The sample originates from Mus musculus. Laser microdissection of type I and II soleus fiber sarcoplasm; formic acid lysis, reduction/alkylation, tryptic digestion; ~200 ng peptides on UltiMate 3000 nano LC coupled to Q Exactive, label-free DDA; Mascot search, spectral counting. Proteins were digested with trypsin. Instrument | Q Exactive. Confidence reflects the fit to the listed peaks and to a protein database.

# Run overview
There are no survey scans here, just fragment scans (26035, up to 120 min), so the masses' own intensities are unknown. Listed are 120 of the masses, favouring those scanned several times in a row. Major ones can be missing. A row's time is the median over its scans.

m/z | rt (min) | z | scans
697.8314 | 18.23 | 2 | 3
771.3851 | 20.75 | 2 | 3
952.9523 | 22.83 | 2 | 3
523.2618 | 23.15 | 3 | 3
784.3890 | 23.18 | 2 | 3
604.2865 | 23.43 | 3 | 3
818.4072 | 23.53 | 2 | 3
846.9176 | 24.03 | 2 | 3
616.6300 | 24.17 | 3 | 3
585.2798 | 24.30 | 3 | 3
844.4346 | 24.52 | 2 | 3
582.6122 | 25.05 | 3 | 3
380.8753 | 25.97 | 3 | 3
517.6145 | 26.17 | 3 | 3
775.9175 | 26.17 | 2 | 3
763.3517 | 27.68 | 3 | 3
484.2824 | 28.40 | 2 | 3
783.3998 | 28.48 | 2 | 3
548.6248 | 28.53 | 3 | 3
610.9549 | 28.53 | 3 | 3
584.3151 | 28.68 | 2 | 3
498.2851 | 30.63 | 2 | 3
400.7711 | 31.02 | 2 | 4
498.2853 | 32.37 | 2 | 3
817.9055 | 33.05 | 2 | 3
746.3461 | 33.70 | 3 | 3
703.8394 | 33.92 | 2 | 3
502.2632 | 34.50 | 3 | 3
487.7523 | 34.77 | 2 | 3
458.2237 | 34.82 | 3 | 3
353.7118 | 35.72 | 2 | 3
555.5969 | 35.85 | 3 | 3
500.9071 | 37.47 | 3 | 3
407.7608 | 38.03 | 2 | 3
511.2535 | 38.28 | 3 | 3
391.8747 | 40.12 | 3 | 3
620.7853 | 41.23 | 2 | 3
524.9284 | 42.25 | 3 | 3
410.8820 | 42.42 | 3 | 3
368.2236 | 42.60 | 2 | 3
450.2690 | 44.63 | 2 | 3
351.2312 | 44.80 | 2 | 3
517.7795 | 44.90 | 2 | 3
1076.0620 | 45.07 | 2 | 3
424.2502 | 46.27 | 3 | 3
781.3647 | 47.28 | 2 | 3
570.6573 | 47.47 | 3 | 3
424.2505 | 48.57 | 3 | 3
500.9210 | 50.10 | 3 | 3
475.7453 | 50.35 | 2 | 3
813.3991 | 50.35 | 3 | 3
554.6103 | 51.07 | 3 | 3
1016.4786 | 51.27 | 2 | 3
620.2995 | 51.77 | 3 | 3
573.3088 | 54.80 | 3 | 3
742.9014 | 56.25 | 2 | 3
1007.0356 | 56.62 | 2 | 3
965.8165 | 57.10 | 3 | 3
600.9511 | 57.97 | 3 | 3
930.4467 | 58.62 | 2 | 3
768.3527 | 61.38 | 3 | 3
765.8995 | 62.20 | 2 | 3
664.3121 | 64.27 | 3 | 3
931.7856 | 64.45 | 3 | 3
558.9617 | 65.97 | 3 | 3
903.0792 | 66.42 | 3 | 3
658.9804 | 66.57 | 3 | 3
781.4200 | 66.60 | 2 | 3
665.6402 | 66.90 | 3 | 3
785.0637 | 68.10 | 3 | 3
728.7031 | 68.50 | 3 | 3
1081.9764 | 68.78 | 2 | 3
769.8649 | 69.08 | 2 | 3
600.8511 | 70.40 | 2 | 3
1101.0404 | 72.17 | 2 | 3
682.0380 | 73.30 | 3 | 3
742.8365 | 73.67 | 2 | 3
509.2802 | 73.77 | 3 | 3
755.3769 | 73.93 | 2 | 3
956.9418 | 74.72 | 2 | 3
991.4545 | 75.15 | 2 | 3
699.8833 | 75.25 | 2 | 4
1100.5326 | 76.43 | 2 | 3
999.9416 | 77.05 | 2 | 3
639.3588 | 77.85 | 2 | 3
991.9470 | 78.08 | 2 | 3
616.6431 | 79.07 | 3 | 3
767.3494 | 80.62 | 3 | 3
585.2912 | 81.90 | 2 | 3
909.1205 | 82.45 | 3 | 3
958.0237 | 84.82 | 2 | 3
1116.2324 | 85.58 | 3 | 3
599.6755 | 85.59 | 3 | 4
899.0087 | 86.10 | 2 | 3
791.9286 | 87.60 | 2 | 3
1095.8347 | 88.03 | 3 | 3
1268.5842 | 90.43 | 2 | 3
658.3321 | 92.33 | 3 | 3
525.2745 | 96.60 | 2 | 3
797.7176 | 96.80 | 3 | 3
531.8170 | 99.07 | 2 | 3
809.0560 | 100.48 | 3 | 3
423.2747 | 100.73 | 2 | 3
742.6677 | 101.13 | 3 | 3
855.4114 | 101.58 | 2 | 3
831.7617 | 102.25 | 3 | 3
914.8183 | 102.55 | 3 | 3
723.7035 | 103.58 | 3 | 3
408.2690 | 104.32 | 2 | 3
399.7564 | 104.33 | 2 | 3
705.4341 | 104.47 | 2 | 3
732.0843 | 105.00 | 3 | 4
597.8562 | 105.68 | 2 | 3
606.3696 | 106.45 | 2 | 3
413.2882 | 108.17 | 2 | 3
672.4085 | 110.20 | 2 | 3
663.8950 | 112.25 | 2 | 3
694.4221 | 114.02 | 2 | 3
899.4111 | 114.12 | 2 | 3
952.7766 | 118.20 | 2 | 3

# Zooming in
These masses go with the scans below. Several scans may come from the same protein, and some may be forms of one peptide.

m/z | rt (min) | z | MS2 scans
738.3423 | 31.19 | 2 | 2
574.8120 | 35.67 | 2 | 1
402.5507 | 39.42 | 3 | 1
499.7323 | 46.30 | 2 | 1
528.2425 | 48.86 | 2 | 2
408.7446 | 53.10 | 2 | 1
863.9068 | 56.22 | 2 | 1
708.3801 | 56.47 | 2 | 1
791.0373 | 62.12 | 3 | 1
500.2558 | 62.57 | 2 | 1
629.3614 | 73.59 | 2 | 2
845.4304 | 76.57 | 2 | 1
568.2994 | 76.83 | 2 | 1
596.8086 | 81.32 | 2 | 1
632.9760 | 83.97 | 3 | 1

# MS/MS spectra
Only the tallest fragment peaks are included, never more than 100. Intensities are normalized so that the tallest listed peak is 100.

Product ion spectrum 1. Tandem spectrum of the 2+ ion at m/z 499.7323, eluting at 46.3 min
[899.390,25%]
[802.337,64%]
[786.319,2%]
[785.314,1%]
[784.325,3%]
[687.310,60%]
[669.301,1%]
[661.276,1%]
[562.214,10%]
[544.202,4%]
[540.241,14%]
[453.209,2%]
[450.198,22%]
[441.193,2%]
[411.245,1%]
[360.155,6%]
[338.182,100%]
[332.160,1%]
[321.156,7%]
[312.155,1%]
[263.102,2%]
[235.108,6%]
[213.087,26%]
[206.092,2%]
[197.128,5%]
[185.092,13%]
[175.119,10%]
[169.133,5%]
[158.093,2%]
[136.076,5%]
Top hit: VPDFSDYR, probability 0.99
Ion assignments: 338.182 is y2; 802.337 is y6; 687.310 is y5; 213.087 is int PD; 899.390 is y7; 450.198 is y7++; 540.241 is y4; 185.092 is int PD-CO; 175.119 is y1; 562.214 is int PDFSD; 321.156 is y2-NH3; 360.155 is int PDF; 235.108 is int FS; 136.076 is imm(Y); 169.133 is a2; 197.128 is b2; 784.325 is y6-H2O; 158.093 is y1-NH3; 453.209 is y3; 263.102 is int DF; 441.193 is y7-H2O++; 785.314 is y6-NH3; 312.155 is b3; 669.301 is y5-H2O

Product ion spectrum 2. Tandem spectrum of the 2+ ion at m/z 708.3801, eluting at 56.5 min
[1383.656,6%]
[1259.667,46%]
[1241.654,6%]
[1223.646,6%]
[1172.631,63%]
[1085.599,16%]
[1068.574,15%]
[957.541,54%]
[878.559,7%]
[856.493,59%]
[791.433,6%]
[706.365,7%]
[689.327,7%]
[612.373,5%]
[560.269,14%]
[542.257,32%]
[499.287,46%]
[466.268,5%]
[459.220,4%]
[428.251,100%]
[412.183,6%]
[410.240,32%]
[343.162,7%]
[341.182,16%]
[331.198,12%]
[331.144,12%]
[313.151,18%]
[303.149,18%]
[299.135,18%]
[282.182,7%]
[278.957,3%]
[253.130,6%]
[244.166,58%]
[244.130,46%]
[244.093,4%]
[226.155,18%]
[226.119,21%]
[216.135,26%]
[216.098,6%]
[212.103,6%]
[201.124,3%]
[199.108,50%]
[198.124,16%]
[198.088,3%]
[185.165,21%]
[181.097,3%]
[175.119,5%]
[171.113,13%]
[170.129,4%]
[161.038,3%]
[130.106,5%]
Top hit: (cam)-VSSQTFPLAPSPK, probability 0.85
Ion assignments: 428.251 is y4; 1172.631 is y11; 856.493 is y8; 244.166 is y2; 957.541 is y9; 499.287 is y5; 1259.667 is y12; 244.130 is b2; 410.240 is y4-H2O; 542.257 is b5-H2O; 216.135 is a2; 226.119 is b2-H2O; 226.155 is y2-H2O; 313.151 is b3-H2O; 1085.599 is y10; 1068.574 is y10-NH3; 560.269 is b5; 331.198 is y3; 689.327 is b6-H2O; 282.182 is int PLA; 1241.654 is y12-H2O; 216.098 is int SQ; 466.268 is int PLAPS; 612.373 is y6; 459.220 is b4; 198.088 is int SQ-H2O

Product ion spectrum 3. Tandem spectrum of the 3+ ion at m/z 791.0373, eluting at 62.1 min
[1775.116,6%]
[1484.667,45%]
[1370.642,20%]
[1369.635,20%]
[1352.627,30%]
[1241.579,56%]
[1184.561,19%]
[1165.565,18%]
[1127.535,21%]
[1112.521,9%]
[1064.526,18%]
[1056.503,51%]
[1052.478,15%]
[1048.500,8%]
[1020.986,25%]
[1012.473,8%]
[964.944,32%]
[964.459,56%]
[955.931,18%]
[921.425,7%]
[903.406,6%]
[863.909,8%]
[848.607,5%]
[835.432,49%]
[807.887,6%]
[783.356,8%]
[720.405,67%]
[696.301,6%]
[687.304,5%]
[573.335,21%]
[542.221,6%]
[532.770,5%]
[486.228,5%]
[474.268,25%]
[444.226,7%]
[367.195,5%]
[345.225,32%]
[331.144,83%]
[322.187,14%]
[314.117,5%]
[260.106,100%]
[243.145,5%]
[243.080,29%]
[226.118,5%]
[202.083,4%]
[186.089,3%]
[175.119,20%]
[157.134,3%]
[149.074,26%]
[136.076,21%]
Top hit: MQAISNNKDQGGYEDFVEGLR, probability 0.99
Ion assignments: 260.106 is b2; 331.144 is b3; 720.405 is y6; 1241.579 is y11; 1056.503 is y19++; 835.432 is y7; 1484.667 is y13; 345.225 is y3; 243.080 is b2-NH3; 474.268 is y4; 1020.986 is y18++; 1127.535 is y9; 136.076 is imm(Y); 573.335 is y5; 1370.642 is y12 isotope; 1369.635 is y12; 175.119 is y1; 1184.561 is y10; 955.931 is y17-NH3++; 1112.521 is b10-H2O; 1012.473 is y18-NH3++; 863.909 is y15++; 444.226 is b4; 314.117 is b3-NH3; 486.228 is int NKDQ; 243.145 is int NK; 202.083 is int SN; 186.089 is int QG

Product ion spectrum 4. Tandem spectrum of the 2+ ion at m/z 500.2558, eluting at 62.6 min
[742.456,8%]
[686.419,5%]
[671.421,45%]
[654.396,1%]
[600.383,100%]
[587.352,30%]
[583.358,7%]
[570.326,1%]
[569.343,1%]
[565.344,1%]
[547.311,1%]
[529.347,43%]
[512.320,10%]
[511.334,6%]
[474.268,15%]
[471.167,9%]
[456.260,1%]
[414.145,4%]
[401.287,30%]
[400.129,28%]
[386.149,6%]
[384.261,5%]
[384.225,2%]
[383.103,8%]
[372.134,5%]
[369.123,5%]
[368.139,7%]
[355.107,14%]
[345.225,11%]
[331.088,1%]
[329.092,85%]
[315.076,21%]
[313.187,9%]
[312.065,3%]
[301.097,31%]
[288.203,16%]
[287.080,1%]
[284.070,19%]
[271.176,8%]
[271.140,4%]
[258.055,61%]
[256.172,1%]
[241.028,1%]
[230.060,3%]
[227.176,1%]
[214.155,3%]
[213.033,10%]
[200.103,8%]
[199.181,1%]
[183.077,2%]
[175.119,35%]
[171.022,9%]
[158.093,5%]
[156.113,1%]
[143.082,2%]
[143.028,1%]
Top hit: (pyro)-QC(cam)QAQILR, probability 0.75
Ion assignments: 600.383 is y5; 529.347 is y4; 175.119 is y1; 401.287 is y3; 400.129 is b3; 288.203 is y2; 512.320 is y4-NH3; 313.187 is int AQI; 471.167 is b4; 200.103 is int QA; 383.103 is b3-NH3; 271.176 is y2-NH3; 583.358 is y5-NH3; 511.334 is y4-H2O; 384.261 is y3-NH3; 158.093 is y1-NH3; 372.134 is a3; 199.181 is int IL-CO; 227.176 is int IL

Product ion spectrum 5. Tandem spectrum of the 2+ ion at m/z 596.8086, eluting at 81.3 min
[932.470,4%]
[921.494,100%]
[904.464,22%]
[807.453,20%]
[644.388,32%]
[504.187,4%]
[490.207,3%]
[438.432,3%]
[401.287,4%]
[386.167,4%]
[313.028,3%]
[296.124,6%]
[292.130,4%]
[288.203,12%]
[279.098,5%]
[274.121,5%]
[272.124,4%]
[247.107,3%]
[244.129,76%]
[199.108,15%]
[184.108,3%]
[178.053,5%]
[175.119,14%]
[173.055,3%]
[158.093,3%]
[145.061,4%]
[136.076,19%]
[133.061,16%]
Top hit: (cam)-DVNYGWLIR, probability 0.85; or D(cam)VNYGWLIR, probability 0.05
The site of the modification is ambiguous.
Ion assignments (best match): 921.494 is y7; 244.129 is a2; 644.388 is y5; 904.464 is y7-NH3; 807.453 is y6; 136.076 is imm(Y); 175.119 is y1; 288.203 is y2; 272.124 is b2; 386.167 is b3; 401.287 is y3; 145.061 is a1; 173.055 is b1; 158.093 is y1-NH3

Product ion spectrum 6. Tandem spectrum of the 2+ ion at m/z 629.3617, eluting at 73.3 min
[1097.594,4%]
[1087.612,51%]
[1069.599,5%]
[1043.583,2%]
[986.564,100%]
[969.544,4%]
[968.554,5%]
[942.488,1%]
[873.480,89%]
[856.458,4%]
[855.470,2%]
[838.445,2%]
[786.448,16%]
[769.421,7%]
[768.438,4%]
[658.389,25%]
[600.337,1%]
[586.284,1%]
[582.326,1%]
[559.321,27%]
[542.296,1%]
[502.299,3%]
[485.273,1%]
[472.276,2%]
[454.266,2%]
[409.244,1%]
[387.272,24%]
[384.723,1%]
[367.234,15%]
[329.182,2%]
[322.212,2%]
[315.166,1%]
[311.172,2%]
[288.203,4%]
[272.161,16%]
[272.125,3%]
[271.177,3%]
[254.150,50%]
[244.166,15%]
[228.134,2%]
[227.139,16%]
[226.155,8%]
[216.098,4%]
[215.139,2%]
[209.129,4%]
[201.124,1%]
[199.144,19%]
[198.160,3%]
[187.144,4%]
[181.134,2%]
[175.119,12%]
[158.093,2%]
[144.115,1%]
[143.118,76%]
Top hit: (cam)-ITLSQVGDVLR, probability 0.85
Ion assignments: 986.564 is y9; 873.480 is y8; 143.118 is a1; 1087.612 is y10; 254.150 is b2-H2O; 559.321 is y5; 658.389 is y6; 387.272 is y3; 272.161 is b2; 786.448 is y7; 367.234 is b3-H2O; 244.166 is a2; 175.119 is y1; 769.421 is y7-NH3; 1069.599 is y10-H2O; 968.554 is y9-H2O; 856.458 is y8-NH3; 187.144 is int TL-CO; 768.438 is y7-H2O; 288.203 is y2; 969.544 is y9-NH3; 216.098 is int SQ; 502.299 is y4; 272.125 is int VGD; 271.177 is y2-NH3; 472.276 is b4; 855.470 is y8-H2O; 454.266 is b4-H2O; 228.134 is int QV; 215.139 is int TL; 329.182 is int LSQ; 158.093 is y1-NH3; 311.172 is int LSQ-H2O; 582.326 is b5-H2O; 485.273 is y4-NH3; 201.124 is int LS; 542.296 is y5-NH3; 384.723 is y7-H2O++; 600.337 is b5; 315.166 is int SQV

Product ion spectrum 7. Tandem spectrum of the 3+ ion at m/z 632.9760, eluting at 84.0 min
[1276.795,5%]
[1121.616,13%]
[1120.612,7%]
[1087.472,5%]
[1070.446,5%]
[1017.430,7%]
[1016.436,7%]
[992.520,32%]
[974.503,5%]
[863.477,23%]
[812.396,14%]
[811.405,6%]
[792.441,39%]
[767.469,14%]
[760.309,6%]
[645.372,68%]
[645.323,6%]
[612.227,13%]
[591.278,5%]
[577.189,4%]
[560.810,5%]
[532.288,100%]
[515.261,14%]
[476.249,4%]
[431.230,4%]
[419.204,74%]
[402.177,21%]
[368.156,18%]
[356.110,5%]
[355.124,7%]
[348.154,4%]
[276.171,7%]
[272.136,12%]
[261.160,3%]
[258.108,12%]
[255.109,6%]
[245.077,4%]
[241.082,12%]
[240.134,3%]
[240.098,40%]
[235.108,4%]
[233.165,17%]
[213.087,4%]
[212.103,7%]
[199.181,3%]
Top hit: EQQEDFKEAFLLFD(-h2o)R, probability 0.85
Ion assignments: 532.288 is y4; 419.204 is y3; 645.372 is y5; 240.098 is b2-H2O; 792.441 is y6; 992.520 is y8; 863.477 is y7; 402.177 is y3-NH3; 368.156 is b3-H2O; 233.165 is int FL-CO; 515.261 is y4-NH3; 612.227 is b5-H2O; 272.136 is y2; 258.108 is b2; 241.082 is b2-NH3; 1120.612 is y9; 1016.436 is b8-H2O; 276.171 is int FK; 811.405 is y13-H2O++; 255.109 is y2-NH3; 1087.472 is b9-H2O; 974.503 is y8-H2O; 560.810 is y9++; 348.154 is int EAF; 476.249 is int FKEA; 245.077 is int ED; 261.160 is int FL

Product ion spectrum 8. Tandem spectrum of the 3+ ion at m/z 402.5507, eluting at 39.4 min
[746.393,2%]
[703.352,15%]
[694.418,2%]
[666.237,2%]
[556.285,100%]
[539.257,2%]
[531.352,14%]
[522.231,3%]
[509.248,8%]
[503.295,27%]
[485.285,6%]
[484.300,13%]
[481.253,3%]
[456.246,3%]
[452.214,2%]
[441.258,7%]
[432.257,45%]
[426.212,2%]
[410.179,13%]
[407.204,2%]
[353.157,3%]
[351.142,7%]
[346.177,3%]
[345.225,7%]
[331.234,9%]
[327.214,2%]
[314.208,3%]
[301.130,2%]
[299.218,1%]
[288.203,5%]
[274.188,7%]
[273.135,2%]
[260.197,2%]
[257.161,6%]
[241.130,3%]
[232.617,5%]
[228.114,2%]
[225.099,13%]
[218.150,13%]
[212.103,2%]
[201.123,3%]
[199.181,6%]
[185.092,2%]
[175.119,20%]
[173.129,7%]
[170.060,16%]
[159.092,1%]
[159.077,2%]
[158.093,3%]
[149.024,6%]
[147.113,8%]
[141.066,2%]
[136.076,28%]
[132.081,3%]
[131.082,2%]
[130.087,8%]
Top hit: (cam)-RLNDFASAVR, probability 0.70
Ion assignments: 556.285 is b4; 432.257 is y4; 503.295 is y5; 175.119 is y1; 703.352 is b5; 441.258 is b3; 345.225 is y3; 274.188 is y2; 485.285 is y5-H2O; 257.161 is y2-NH3; 158.093 is y1-NH3; 159.077 is int AS; 131.082 is int AS-CO; 539.257 is b4-NH3; 327.214 is b2; 141.066 is int AS-H2O; 299.218 is a2

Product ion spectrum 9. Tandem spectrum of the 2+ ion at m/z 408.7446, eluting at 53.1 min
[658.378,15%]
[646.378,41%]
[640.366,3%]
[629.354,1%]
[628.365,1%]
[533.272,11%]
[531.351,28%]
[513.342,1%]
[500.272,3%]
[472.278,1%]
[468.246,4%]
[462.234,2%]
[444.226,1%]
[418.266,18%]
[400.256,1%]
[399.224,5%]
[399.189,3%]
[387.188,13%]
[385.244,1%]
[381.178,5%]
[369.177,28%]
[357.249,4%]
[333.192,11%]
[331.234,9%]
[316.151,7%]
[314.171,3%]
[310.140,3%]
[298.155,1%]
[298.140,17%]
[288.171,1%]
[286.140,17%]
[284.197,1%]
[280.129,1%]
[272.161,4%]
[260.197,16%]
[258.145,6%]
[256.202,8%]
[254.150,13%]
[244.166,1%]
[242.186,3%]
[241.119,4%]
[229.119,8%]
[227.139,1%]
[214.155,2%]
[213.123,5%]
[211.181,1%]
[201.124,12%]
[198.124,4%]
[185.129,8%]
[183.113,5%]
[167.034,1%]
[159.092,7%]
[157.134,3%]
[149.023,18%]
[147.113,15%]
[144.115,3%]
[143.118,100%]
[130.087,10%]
Top hit: (cam)-IDLSAIK, probability 0.90
Ion assignments: 143.118 is a1; 646.378 is y6; 531.351 is y5; 418.266 is y4; 298.140 is int DLS-H2O; 286.140 is b2; 260.197 is y2; 147.113 is y1; 254.150 is int LSA-H2O; 387.188 is int DLSA; 201.124 is y4-NH3++; 130.087 is y1-NH3; 331.234 is y3; 229.119 is int DL; 185.129 is int AI; 316.151 is int DLS; 258.145 is a2; 399.224 is b3; 272.161 is int LSA; 468.246 is b4-H2O; 157.134 is int AI-CO; 242.186 is y2-H2O; 628.365 is y6-H2O; 400.256 is y4-H2O; 629.354 is y6-NH3; 385.244 is int LSAI; 513.342 is y5-H2O

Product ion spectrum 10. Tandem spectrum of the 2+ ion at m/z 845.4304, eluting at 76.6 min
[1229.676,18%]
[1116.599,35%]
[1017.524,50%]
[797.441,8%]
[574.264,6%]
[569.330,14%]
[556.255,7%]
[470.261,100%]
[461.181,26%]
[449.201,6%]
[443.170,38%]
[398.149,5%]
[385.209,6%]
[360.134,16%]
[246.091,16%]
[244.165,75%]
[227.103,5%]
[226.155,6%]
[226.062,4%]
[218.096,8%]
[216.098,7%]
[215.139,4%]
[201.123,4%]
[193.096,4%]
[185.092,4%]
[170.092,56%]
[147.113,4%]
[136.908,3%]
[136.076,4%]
Top hit: (cam)-GMNTLVGYDLVPEPK, probability 0.65; or GM(cam)NTLVGYDLVPEPK, probability 0.05
The site of the modification is ambiguous.
Ion assignments (best match): 470.261 is y4; 244.165 is y2; 1017.524 is y9; 443.170 is b4-H2O; 1116.599 is y10; 461.181 is b4; 1229.676 is y11; 360.134 is b3; 246.091 is b2; 569.330 is y5; 218.096 is a2; 797.441 is y7; 216.098 is int NT; 556.255 is b5-H2O; 574.264 is b5; 226.155 is y2-H2O; 449.201 is int GYDL; 227.103 is int PE; 147.113 is y1; 215.139 is int TL; 136.076 is imm(Y)

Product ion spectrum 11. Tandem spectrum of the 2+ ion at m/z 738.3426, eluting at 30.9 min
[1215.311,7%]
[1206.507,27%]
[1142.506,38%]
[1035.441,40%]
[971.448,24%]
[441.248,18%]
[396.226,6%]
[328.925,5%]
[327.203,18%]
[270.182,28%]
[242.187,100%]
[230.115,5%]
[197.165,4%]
Top hit: (cam)-VLGNPSNEEM(ox)NAK, probability 0.25; or (cam)-VLGNP(ox)SNEEMNAK, probability 0.10
The site of the modification is ambiguous.
Ion assignments (best match): 242.187 is a2; 1035.441 is y9; 1142.506 is y11-CH4SO; 270.182 is b2; 1206.507 is y11; 971.448 is y9-CH4SO; 441.248 is b4; 327.203 is b3

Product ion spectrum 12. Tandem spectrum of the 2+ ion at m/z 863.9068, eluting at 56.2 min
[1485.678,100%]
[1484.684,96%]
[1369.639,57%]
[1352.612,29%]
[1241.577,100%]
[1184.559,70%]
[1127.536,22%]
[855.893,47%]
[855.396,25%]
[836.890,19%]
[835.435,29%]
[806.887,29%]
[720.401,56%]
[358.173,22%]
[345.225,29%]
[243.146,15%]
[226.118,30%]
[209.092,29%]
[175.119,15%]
Compared with scan 3, this peptide measures about 644.29 Da lighter. The peaks in common include scan 3's y1, y3, y6, y7, y9, y10, y11 and y12.
Top hit: NKDQGGYEDFVEGLR, probability 0.99
Ion assignments: 1241.577 is y11; 1184.559 is y10; 1369.639 is y12; 720.401 is y6; 855.893 is prec-NH3++ isotope; 226.118 is b2-NH3; 1352.612 is y12-NH3; 835.435 is y7; 345.225 is y3; 806.887 is y14++; 855.396 is prec-NH3++; 1127.536 is y9; 358.173 is b3; 175.119 is y1; 243.146 is b2

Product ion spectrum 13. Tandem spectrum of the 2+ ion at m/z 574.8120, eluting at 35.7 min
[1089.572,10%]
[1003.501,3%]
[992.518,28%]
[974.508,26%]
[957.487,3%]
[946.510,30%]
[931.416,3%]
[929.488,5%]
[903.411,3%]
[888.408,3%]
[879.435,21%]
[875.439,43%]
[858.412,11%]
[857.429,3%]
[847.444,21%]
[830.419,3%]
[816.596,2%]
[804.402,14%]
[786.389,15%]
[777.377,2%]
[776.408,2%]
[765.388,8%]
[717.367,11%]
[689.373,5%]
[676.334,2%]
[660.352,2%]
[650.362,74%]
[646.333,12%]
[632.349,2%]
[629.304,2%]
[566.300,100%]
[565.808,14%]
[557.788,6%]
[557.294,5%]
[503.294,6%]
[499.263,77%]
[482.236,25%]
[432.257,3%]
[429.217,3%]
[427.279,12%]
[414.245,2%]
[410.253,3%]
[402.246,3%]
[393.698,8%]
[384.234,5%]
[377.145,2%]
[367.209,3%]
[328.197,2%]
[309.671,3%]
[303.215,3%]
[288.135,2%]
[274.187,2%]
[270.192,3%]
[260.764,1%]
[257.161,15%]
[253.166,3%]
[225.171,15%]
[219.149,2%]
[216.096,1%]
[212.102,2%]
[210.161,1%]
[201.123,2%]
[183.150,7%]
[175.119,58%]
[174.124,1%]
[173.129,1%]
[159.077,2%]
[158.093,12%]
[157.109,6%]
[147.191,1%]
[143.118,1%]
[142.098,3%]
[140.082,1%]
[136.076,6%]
Top hit: RLNDFASAVR, probability 0.99
Ion assignments: 566.300 is prec-NH3++; 499.263 is b4; 650.362 is y6; 175.119 is y1; 875.439 is b8; 946.510 is a9; 992.518 is y9; 974.508 is b9; 482.236 is b4-NH3; 879.435 is y8; 847.444 is a8; 257.161 is y2-NH3; 786.389 is b7-H2O; 565.808 is prec-H2O++; 804.402 is b7; 646.333 is b5; 158.093 is y1-NH3; 717.367 is b6; 858.412 is b8-NH3; 765.388 is y7; 393.698 is b7-H2O++; 503.294 is y5; 157.109 is y1-H2O; 689.373 is a6; 384.234 is b3; 270.192 is b2; 367.209 is b3-NH3; 253.166 is b2-NH3; 429.217 is b8-H2O++; 432.257 is y4; 857.429 is b8-H2O; 957.487 is b9-NH3; 629.304 is b5-NH3; 776.408 is a7; 632.349 is y6-H2O; 274.187 is y2; 328.197 is y3-NH3; 377.145 is int NDF; 414.245 is y4-H2O; 159.077 is int AS

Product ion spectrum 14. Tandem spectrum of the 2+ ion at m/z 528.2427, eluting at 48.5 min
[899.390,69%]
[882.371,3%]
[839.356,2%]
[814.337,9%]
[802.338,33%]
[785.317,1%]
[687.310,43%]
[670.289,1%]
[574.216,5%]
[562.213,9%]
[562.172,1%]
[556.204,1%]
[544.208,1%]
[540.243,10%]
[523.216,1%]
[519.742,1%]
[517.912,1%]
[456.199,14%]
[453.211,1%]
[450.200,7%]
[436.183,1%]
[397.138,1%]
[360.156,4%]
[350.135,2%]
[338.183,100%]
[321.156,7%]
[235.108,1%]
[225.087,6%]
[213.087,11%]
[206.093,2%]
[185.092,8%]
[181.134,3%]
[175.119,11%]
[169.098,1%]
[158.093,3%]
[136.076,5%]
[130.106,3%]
Compared with scan 1, this peptide measures about 57.02 Da heavier. The peaks in common include scan 1's y1, y2, y3, y4, y5, y6, y7 and y7++.
Top hit: (cam)-VPDFSDYR, probability 0.90
Ion assignments: 338.183 is y2; 899.390 is y7; 687.310 is y5; 802.338 is y6; 213.087 is int PD; 175.119 is y1; 540.243 is y4; 562.213 is int PDFSD; 185.092 is int PD-CO; 321.156 is y2-NH3; 450.200 is y7++; 136.076 is imm(Y); 360.156 is int PDF; 158.093 is y1-NH3; 882.371 is y7-NH3; 350.135 is int DFS; 436.183 is y3-NH3; 453.211 is y3; 235.108 is int FS; 670.289 is y5-NH3; 785.317 is y6-NH3; 523.216 is y4-NH3

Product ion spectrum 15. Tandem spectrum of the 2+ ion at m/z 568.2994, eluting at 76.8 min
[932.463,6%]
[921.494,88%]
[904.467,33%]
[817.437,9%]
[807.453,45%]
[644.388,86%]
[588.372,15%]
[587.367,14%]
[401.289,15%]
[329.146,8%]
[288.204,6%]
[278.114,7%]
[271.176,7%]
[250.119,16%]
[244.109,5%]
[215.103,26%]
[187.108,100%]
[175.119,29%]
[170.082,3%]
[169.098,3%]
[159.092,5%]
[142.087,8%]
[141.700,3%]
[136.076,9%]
Against scan 5, the neutral mass is about 57.02 Da lighter. Recurring here: scan 5's y1, y2, y3, y5, y6 and y7. Moved by the same mass: that scan's b2 to 215.103, b3 to 329.146.
Top hit: DVNYGWLIR, probability 0.99
Ion assignments: 187.108 is a2; 921.494 is y7; 644.388 is y5; 807.453 is y6; 904.467 is y7-NH3; 175.119 is y1; 215.103 is b2; 250.119 is int NY-CO; 401.289 is y3; 587.367 is y4; 136.076 is imm(Y); 329.146 is b3; 271.176 is y2-NH3; 278.114 is int NY; 288.204 is y2; 244.109 is int GW; 159.092 is imm(W)

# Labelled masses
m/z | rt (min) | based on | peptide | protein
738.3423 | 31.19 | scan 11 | (cam)-VLGNPSNEEM(ox)NAK (only a guess) | Myl1, if the peptide is right
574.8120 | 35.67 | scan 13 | RLNDFASAVR | Cox5a
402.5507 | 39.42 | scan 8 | (cam)-RLNDFASAVR (uncertain) | Cox5a, if the peptide is right
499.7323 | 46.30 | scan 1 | VPDFSDYR | Uqcrfs1
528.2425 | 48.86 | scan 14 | (cam)-VPDFSDYR | Uqcrfs1
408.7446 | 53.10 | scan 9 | (cam)-IDLSAIK | Myl1 (or a close relative)
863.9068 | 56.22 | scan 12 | NKDQGGYEDFVEGLR | Myl1
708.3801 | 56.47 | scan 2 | (cam)-VSSQTFPLAPSPK | Mtatp8
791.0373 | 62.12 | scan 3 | MQAISNNKDQGGYEDFVEGLR | Myl1
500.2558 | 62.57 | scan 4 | (pyro)-QC(cam)QAQILR (uncertain) | -
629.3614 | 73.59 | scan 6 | (cam)-ITLSQVGDVLR | Myl1
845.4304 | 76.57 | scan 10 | (cam)-GMNTLVGYDLVPEPK (uncertain) | Cox5a, if the peptide is right
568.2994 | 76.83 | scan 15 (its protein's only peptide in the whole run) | DVNYGWLIR | Mt-Cyb (rests on one peptide)
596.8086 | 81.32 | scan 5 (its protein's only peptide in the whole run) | (cam)-DVNYGWLIR (site uncertain) | Mt-Cyb (rests on one peptide)
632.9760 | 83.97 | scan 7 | EQQEDFKEAFLLFD(-h2o)R | Myl1

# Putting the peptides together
- Scans 3, 6, 7, 9 and 12: 5 peptides of Myosin light chain 1/3, skeletal muscle isoform (Myl1, P05977). These scans cover residues 32-38, 44-58, 64-74 and 111-131 of its 188 residues. 1 of the peptides could also come from a close relative. Scan 11 may belong here too.